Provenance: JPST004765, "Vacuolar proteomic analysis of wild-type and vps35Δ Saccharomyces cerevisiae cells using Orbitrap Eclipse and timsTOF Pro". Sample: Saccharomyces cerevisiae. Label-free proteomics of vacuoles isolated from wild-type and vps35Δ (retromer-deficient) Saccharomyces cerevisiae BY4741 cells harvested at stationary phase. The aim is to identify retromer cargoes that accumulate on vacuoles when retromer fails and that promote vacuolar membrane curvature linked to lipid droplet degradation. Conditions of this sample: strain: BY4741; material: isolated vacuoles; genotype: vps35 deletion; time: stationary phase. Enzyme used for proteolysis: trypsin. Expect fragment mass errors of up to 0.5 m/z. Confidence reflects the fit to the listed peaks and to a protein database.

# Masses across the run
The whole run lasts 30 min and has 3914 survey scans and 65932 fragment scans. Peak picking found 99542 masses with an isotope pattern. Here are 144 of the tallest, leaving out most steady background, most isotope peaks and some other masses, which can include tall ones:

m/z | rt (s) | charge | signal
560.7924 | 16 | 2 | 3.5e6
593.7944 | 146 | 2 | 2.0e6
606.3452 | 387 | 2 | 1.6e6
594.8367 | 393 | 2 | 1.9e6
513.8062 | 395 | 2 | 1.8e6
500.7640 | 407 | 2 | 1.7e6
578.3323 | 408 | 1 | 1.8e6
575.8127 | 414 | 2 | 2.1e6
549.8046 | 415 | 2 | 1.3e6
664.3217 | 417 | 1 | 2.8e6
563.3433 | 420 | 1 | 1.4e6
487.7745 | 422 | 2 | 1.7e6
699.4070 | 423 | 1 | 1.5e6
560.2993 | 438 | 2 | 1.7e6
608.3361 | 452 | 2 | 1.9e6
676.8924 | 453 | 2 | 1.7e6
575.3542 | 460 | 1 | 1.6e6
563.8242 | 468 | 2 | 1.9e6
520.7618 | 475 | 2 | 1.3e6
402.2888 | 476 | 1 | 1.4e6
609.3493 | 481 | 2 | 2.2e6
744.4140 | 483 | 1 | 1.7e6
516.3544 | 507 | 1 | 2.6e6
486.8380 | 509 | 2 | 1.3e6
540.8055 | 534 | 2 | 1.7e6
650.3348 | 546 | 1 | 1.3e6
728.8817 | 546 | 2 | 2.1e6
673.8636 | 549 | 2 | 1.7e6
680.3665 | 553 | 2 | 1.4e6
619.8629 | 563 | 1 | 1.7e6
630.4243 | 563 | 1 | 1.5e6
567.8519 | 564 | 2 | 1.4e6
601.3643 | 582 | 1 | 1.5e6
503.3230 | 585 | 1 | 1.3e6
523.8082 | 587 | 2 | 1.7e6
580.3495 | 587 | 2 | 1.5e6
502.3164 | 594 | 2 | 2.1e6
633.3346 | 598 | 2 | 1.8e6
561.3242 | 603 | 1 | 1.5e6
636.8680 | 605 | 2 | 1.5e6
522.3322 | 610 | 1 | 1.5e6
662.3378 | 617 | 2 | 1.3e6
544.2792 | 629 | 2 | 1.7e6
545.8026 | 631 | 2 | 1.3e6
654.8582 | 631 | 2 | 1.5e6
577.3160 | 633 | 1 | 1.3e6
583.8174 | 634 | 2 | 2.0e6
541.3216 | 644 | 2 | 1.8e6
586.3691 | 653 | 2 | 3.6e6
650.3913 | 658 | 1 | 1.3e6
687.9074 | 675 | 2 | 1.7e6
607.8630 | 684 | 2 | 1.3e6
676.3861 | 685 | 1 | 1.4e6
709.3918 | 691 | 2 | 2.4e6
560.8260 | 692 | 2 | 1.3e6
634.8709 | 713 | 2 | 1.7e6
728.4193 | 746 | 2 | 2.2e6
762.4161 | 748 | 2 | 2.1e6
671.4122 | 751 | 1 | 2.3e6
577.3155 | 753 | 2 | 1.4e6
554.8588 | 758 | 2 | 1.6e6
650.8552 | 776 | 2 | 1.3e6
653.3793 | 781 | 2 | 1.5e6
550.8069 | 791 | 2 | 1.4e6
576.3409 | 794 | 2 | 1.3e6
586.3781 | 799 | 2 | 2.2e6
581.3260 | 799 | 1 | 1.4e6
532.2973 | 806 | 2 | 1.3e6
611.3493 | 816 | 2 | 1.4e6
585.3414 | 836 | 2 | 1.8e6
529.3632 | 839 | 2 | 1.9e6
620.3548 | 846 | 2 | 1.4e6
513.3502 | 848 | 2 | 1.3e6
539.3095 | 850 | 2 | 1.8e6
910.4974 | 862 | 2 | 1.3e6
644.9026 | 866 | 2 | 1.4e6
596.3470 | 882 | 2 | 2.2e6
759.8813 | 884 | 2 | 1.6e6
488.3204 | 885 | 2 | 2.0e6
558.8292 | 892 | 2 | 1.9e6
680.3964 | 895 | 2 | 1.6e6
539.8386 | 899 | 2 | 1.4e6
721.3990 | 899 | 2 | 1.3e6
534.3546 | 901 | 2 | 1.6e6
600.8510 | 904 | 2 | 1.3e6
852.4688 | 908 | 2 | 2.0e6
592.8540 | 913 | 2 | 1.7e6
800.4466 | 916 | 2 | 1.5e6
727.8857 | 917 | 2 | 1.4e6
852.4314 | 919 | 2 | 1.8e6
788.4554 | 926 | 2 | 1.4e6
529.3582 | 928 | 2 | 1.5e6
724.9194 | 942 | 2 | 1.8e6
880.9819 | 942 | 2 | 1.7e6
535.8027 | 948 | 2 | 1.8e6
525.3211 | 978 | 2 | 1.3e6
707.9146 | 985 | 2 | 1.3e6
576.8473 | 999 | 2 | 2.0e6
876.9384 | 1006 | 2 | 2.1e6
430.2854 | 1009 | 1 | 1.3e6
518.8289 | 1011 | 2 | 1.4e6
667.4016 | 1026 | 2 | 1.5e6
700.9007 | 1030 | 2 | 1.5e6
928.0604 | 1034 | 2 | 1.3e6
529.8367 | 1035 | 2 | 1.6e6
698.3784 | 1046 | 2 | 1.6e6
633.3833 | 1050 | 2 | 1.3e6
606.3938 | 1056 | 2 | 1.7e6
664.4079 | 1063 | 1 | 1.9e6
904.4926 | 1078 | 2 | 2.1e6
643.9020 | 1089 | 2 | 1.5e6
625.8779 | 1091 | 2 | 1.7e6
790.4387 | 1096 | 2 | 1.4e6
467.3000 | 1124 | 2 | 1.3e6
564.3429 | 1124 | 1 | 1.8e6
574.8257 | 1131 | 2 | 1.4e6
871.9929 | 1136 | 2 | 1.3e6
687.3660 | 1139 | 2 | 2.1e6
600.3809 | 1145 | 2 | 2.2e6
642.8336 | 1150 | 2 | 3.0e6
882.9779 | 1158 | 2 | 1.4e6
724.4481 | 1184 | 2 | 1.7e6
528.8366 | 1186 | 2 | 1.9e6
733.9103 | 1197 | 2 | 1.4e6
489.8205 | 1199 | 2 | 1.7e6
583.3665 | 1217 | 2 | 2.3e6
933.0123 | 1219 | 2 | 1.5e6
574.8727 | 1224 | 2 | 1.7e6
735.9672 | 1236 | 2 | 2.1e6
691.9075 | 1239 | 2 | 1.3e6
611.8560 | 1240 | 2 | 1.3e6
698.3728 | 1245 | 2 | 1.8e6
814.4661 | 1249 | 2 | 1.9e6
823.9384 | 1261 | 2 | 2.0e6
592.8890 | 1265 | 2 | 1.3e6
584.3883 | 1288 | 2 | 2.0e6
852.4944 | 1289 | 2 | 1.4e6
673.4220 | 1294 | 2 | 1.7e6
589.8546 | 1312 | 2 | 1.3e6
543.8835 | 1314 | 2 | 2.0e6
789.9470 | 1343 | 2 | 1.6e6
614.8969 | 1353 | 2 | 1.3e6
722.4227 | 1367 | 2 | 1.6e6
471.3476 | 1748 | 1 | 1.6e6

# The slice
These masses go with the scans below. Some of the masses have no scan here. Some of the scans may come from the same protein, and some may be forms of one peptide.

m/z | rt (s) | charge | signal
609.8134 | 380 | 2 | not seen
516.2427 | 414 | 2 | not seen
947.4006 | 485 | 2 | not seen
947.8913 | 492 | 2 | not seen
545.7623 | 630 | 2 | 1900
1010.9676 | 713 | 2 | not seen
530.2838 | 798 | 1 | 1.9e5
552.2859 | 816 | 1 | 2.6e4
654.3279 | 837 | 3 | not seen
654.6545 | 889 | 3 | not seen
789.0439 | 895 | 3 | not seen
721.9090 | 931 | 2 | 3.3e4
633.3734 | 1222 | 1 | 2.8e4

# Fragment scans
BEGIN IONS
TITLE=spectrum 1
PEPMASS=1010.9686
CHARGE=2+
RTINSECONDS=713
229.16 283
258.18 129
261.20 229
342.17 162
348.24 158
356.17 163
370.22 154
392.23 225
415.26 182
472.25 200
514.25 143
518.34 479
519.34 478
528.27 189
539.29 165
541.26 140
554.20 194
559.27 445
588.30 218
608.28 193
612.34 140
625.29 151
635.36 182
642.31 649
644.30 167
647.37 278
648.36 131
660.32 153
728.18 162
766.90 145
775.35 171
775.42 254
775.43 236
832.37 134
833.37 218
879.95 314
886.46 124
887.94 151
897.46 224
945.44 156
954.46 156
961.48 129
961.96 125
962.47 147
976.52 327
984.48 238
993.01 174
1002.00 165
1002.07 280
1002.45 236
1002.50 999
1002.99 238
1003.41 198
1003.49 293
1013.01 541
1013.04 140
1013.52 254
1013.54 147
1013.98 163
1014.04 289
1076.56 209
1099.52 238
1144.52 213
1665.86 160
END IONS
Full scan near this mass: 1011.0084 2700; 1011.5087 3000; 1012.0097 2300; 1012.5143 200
Peptide call: VEENSTN(deam)GLTAEQELGSNK
Conf.: 95%
Annotation: y2 261.20 | y3 348.24 | y5 518.34 | y6 647.37 | y10 1076.56 | y18²⁺ 961.48 | b2 229.16 | b4 472.25 | b5 559.27 | b6 660.32 | b8 832.37 | b9 945.44 | y8-H2O 886.46 | b5-H2O 541.26 | b6-H2O 642.31 | b11-H2O 1099.52 | b7 or y7 775.35 | precursor-H2O²⁺ 1002.07 | y6 iso1 648.36

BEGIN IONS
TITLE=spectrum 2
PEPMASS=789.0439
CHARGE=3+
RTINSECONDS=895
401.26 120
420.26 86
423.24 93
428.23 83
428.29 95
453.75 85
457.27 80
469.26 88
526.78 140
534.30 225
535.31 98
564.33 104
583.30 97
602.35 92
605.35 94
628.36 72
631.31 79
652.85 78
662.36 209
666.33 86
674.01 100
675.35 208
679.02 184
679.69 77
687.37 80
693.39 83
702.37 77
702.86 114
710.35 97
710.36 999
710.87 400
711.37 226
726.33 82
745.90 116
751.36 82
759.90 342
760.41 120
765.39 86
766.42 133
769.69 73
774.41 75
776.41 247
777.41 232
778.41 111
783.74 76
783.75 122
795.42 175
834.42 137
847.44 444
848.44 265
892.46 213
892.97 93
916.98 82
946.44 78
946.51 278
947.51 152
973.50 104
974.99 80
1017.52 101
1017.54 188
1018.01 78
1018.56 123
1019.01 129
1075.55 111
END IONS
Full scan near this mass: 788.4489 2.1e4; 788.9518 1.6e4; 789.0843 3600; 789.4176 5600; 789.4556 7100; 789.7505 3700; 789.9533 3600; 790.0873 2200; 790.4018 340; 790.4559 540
Peptide call: AFISYHDEAQK(cm)AVANGANWSK
Conf.: 65%
Annotation: y3 420.26 | y4 534.30 | y5 605.35 | y6 662.36 | y7 776.41 | y8 847.44 | y9 946.51 | y11²⁺ 602.35 | y14²⁺ 766.42 | y16²⁺ 892.46 | b7 834.42 | b12²⁺ 710.36 | b13²⁺ 759.90 | b14²⁺ 795.42 | b18²⁺ 973.50 | b4-H2O 401.26 | b5-H2O 564.33 | y10 or y18²⁺ 1017.52 | y4 iso1 535.31 | y8 iso1 848.44 | y9 iso1 947.51

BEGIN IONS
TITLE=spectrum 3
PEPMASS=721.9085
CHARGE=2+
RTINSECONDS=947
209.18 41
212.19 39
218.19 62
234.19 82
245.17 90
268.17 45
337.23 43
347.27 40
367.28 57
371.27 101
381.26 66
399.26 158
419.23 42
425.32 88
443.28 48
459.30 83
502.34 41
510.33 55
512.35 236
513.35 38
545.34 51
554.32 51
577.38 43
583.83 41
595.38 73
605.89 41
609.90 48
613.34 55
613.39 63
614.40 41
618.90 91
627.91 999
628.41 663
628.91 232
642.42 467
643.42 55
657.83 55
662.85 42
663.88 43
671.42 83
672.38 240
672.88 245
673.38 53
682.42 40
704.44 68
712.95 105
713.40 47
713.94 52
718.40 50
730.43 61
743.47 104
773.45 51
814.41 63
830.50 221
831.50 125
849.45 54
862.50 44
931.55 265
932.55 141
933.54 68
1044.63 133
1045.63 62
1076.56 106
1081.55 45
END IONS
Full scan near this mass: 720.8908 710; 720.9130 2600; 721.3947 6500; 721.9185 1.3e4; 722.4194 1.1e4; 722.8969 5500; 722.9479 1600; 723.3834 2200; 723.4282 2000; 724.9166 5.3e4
Peptide call: TSPLLTSTPPTISK
Conf.: 99%
Annotation: y2 234.19 | y3 347.27 | y5 545.34 | y6 642.42 | y7 743.47 | y8 830.50 | y9 931.55 | y10 1044.63 | y12²⁺ 627.91 | y13²⁺ 671.42 | b4 399.26 | b5 512.35 | b6 613.39 | y12-H2O²⁺ 618.90 | b3-H2O 268.17 | b4-H2O 381.26 | b6-H2O 595.38 | b7-H2O 682.42 | a4 371.27 | a7 672.38 | a8 773.45 | precursor-H2O²⁺ 712.95 | b5 iso1 513.35 | y6 iso1 643.42 | y8 iso1 831.50 | y9 iso1 932.55 | y10 iso1 1045.63

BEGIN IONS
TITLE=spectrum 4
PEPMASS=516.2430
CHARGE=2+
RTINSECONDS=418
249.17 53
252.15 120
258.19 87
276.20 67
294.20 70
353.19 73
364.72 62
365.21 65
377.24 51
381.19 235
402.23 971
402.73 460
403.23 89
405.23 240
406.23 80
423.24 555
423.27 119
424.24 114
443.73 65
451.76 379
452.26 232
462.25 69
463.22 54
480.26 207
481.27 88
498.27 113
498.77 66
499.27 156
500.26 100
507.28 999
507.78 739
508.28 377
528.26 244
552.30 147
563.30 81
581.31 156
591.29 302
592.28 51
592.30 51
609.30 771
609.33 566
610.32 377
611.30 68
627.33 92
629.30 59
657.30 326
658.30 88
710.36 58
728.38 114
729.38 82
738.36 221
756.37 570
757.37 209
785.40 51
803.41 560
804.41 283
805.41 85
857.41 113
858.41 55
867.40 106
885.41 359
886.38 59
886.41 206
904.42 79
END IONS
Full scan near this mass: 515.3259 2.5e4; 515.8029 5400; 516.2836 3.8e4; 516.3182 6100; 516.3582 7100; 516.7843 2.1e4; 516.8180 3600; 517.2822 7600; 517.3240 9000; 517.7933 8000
Peptide call: EVH(cam)GEFEK
Conf.: 75%
Annotation: y2 276.20 | y4 552.30 | y5 609.30 | y6 803.41 | y6²⁺ 402.23 | y7²⁺ 451.76 | b4 480.26 | b6 756.37 | b7 885.41 | y2-H2O 258.19 | y6-H2O 785.40 | b4-H2O 462.25 | b5-H2O 591.29 | b6-H2O 738.36 | b7-H2O 867.40 | a5 581.31 | a6 728.38 | a7 857.41 | b3-H2O or y3-H2O 405.23 | y3 or b3 423.24 | precursor-H2O²⁺ 507.28 | b4 iso1 481.27 | b6 iso1 757.37 | y6 iso1 804.41 | b7 iso1 886.38

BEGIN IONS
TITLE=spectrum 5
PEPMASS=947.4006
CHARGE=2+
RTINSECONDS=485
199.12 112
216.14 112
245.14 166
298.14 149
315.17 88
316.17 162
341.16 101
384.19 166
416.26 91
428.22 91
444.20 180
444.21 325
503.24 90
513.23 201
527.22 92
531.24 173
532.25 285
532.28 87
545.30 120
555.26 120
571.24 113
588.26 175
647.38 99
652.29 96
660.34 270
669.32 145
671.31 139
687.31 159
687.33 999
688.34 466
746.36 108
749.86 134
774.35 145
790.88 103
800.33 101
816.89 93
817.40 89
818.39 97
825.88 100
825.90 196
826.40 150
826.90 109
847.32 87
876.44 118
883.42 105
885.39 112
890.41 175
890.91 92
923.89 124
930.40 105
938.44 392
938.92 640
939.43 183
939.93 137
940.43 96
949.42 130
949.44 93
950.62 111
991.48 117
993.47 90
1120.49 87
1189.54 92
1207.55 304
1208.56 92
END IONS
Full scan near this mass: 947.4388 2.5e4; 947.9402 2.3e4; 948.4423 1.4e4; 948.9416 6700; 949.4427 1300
Peptide call: NEAESGVSEDNDNGSLEK
Conf.: 99%
Annotation: y6 647.38 | y8 876.44 | y9 991.48 | y10 1120.49 | y11 1207.55 | y16²⁺ 825.90 | y17²⁺ 890.41 | b3 315.17 | b4 444.21 | b5 531.24 | b6 588.26 | b7 687.33 | b8 774.35 | y11-H2O 1189.54 | b3-NH3 298.14 | b5-H2O 513.23 | b6-NH3 571.24 | b7-H2O 669.32 | b9-H2O 885.39 | a2 216.14 | a4 416.26 | a5 503.24 | a8 746.36 | precursor-H2O²⁺ 938.44 | b7 iso1 688.34 | y11 iso1 1208.56

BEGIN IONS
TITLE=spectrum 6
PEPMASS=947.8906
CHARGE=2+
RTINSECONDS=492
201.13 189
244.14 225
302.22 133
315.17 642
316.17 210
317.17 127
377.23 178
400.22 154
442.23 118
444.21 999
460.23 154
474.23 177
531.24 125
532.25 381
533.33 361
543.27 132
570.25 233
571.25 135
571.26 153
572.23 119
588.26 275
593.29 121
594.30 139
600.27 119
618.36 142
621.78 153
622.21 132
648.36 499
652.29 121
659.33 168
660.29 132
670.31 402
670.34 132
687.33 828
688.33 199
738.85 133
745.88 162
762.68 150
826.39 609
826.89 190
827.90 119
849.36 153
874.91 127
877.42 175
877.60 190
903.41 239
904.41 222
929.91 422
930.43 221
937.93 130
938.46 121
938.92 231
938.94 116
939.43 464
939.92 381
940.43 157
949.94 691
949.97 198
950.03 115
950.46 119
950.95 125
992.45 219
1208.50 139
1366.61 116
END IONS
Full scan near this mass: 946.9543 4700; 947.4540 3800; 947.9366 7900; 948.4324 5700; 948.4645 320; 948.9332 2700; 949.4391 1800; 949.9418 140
Relative to scan 5, the neutral mass is about 0.98 Da heavier. Shared peaks include scan 5's b3, b4, b5, b6, b7 and y16²⁺.
Peptide call: NEAESGVSEDNDN(deam)GSLEK
Conf.: 98%
Annotation: y5 533.33 | y6 648.36 | y8 877.42 | y9 992.45 | y11 1208.50 | y16²⁺ 826.39 | b2 244.14 | b3 315.17 | b4 444.21 | b5 531.24 | b6 588.26 | b7 687.33 | b9 903.41 | b6-H2O 570.25 | b7-NH3 670.31 | a7 659.33 | precursor-H2O²⁺ 938.92 | b7 iso1 688.33

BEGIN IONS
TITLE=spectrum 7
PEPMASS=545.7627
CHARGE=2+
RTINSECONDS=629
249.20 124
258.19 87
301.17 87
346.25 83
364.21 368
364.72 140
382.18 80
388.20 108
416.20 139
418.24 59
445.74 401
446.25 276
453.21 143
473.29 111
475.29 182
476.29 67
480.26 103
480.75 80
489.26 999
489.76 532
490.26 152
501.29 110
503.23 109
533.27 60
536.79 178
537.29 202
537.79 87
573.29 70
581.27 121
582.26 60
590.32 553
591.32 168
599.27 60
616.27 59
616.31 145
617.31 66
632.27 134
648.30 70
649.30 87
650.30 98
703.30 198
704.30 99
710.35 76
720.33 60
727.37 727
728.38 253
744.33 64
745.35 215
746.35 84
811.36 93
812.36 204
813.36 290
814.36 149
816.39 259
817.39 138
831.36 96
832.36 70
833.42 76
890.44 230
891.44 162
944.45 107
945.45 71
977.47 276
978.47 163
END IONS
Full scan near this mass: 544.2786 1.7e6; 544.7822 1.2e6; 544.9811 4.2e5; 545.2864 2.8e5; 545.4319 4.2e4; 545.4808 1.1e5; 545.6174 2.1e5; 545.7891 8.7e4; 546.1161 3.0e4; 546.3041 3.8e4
Peptide call: ISYHDEAQK
Conf.: 99%
Annotation: y4 475.29 | y5 590.32 | y6 727.37 | y7 890.44 | y7²⁺ 445.74 | y8 977.47 | y8²⁺ 489.26 | b3 364.21 | b4 501.29 | b5 616.31 | b6 745.35 | b7 816.39 | b8 944.45 | y2-NH3 258.19 | y5-NH3 573.29 | y6-NH3 710.35 | b5-NH3 599.27 | y3 or b3-H2O 346.25 | precursor-H2O²⁺ 536.79 | y4 iso1 476.29 | y5 iso1 591.32 | b5 iso1 617.31 | y6 iso1 728.38 | b6 iso1 746.35 | b7 iso1 817.39 | y7 iso1 891.44 | b8 iso1 945.45 | y8 iso1 978.47

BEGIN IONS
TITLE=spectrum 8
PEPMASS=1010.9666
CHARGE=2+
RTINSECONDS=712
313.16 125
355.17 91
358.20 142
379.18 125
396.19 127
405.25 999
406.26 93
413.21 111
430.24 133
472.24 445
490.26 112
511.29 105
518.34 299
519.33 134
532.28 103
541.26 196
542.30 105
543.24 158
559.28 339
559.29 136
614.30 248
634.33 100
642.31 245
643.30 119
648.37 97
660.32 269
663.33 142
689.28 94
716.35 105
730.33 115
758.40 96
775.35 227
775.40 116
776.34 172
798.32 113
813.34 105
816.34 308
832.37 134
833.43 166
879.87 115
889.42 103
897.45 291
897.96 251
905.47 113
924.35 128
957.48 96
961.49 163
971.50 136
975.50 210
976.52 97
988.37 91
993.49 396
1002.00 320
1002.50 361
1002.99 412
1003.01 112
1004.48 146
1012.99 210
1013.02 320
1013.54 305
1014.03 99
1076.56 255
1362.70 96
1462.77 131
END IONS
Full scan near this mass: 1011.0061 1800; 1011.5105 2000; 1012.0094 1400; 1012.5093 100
The same precursor as scan 1 and at about the same time. Recurring here: that scan's b4, b5, b6, b8, y5, y10 and y18²⁺.
Peptide call: VEENSTN(deam)GLTAEQELGSNK
Conf.: 80%
Other possibilities: VEENSTNGLTAEQELGSN(deam)K [10%]
Localization is not certain.
Annotation for the leading candidate: y4 405.25 | y5 518.34 | y9 975.50 | y10 1076.56 | y14 1462.77 | y18²⁺ 961.49 | b3 358.20 | b4 472.24 | b5 559.28 | b6 660.32 | b8 832.37 | y9-H2O 957.48 | b5-H2O 541.26 | b6-H2O 642.31 | y7-NH3 or b7-NH3 758.40 | b7 or y7 775.35 | precursor-H2O²⁺ 1002.00 | y4 iso1 406.26 | y5 iso1 519.33 | y9 iso1 976.52

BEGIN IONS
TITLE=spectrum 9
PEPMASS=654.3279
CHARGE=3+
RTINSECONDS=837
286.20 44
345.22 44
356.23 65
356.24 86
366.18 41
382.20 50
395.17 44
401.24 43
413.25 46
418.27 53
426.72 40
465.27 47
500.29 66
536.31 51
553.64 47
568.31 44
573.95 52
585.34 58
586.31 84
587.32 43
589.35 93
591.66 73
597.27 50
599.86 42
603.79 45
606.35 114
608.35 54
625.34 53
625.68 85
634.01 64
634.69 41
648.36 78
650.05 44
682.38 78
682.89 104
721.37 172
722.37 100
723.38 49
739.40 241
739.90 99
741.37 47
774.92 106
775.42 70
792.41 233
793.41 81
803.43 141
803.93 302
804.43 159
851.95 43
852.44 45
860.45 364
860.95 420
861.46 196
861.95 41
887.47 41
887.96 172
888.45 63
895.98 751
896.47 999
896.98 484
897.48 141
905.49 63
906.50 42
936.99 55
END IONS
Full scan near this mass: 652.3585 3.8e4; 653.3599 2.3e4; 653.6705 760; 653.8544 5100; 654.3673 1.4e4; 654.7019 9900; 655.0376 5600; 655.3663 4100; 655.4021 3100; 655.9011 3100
Peptide call: AVANGANWSK(cam)LADSTGDVK
Conf.: 70%
Annotation: y4 418.27 | y6 606.35 | y7 721.37 | y8 792.41 | y9 905.49 | y12²⁺ 682.38 | y13²⁺ 739.40 | y14²⁺ 774.92 | y15²⁺ 803.43 | y16²⁺ 860.45 | y17²⁺ 895.98 | b4 356.24 | b5 413.25 | b11²⁺ 585.34 | y11²⁺ or y6-NH3 589.35 | y7 iso1 722.37 | y8 iso1 793.41 | y9 iso1 906.50

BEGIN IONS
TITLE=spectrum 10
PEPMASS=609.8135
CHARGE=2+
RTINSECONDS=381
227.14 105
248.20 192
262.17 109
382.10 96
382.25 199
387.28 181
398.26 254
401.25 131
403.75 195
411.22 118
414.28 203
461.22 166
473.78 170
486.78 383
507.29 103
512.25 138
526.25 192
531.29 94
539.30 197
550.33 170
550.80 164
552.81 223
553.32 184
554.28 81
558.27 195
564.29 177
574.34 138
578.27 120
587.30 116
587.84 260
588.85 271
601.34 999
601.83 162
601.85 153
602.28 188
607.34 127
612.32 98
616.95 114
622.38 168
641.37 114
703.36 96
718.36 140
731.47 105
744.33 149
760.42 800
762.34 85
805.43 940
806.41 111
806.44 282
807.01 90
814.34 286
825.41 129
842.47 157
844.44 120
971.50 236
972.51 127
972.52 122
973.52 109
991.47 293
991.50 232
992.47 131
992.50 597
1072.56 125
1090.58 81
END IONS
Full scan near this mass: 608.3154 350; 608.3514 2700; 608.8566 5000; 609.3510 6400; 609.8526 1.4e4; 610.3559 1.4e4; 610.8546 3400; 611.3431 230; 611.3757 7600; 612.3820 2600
Peptide call: KVGEPTTEETK
Conf.: 99%
Annotation: y2 248.20 | y5 607.34 | y7 805.43 | y9 991.47 | y10 1090.58 | b4 414.28 | b6 612.32 | b8 842.47 | b9 971.50 | b10 1072.56 | b8-NH3 825.41 | y7 iso1 806.41 | b9 iso1 972.51

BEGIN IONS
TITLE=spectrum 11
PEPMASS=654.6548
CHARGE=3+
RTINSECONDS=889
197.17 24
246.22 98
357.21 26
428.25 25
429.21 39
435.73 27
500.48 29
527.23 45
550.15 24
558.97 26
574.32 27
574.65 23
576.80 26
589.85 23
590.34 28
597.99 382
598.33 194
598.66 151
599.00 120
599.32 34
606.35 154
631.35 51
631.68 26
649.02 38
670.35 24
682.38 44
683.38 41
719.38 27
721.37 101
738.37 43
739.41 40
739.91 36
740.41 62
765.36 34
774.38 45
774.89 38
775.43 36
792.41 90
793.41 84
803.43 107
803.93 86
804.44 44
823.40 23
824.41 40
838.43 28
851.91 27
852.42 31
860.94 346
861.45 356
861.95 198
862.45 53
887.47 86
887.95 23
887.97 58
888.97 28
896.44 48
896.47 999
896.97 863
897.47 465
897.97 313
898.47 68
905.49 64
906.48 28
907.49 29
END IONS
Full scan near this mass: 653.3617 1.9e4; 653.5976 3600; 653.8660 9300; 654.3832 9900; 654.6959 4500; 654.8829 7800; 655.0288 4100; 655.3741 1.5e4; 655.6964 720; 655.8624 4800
Peptide call: AVANGANWSK(cm)LADSTGDVK
Conf.: 70%
Annotation: y2 246.22 | y6 606.35 | y7 721.37 | y8 792.41 | y9 905.49 | y11²⁺ 589.85 | y13²⁺ 739.91 | y15²⁺ 803.93 | y16²⁺ 860.94 | y17²⁺ 896.47 | y17³⁺ 597.99 | b7 598.33 | y8-H2O 774.38 | y9-H2O or y17-H2O²⁺ 887.47 | y9 iso1 906.48

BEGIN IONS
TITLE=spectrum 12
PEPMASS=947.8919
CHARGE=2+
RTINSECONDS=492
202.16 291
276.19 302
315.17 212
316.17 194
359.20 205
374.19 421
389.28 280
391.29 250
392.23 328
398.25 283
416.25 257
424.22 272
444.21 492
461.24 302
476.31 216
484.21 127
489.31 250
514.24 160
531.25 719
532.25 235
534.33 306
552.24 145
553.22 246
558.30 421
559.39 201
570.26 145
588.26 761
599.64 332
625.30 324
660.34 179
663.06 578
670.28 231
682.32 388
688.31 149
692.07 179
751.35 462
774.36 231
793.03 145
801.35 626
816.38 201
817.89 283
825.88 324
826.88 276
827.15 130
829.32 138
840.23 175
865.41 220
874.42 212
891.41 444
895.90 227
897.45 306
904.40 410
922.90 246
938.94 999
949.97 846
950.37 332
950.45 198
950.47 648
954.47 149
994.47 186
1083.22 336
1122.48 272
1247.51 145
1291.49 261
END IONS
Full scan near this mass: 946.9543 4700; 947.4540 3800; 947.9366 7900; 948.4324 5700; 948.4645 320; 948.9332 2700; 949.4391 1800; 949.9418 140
Peptide call: NEAESGVSEDNDN(deam)GSLEK
Conf.: 45%
Other possibilities: NEAESGVSEDN(deam)DNGSLEK [10%]
Localization is not certain.
Annotation for the leading candidate: y2 276.19 | y3 389.28 | y4 476.31 | b3 315.17 | b4 444.21 | b5 531.25 | b6 588.26 | b8 774.36 | b12 1247.51 | b5-NH3 514.24 | b6-H2O 570.26 | b7-NH3 670.28 | a4 416.25 | precursor-H2O²⁺ 938.94 | b5 iso1 532.25

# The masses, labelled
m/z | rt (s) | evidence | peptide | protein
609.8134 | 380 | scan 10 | KVGEPTTEETK | PEX30
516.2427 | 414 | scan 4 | EVH(cam)GEFEK (uncertain) | VMA1, if the peptide is right
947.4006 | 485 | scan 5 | NEAESGVSEDNDNGSLEK | PEX30
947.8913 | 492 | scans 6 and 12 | NEAESGVSEDNDN(deam)GSLEK | PEX30
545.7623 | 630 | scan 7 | ISYHDEAQK | VMA1
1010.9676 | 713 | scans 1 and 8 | VEENSTN(deam)GLTAEQELGSNK | PEX30
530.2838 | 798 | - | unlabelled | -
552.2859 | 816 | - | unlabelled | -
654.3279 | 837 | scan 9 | AVANGANWSK(cam)LADSTGDVK (uncertain) | VMA1, if the peptide is right
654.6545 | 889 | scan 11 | AVANGANWSK(cm)LADSTGDVK (uncertain) | VMA1, if the peptide is right
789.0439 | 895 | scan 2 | AFISYHDEAQK(cm)AVANGANWSK (uncertain) | VMA1, if the peptide is right
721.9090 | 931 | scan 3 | TSPLLTSTPPTISK | PEX30
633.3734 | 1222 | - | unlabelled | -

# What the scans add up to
- Scans 1, 3, 5, 6, 8 and 10: 4 peptides of Peroxisomal membrane protein PEX30 (PEX30, Q06169). These scans cover residues 38-55, 60-73, 430-448 and 456-466 of its 523 residues. Scan 12 may belong here too.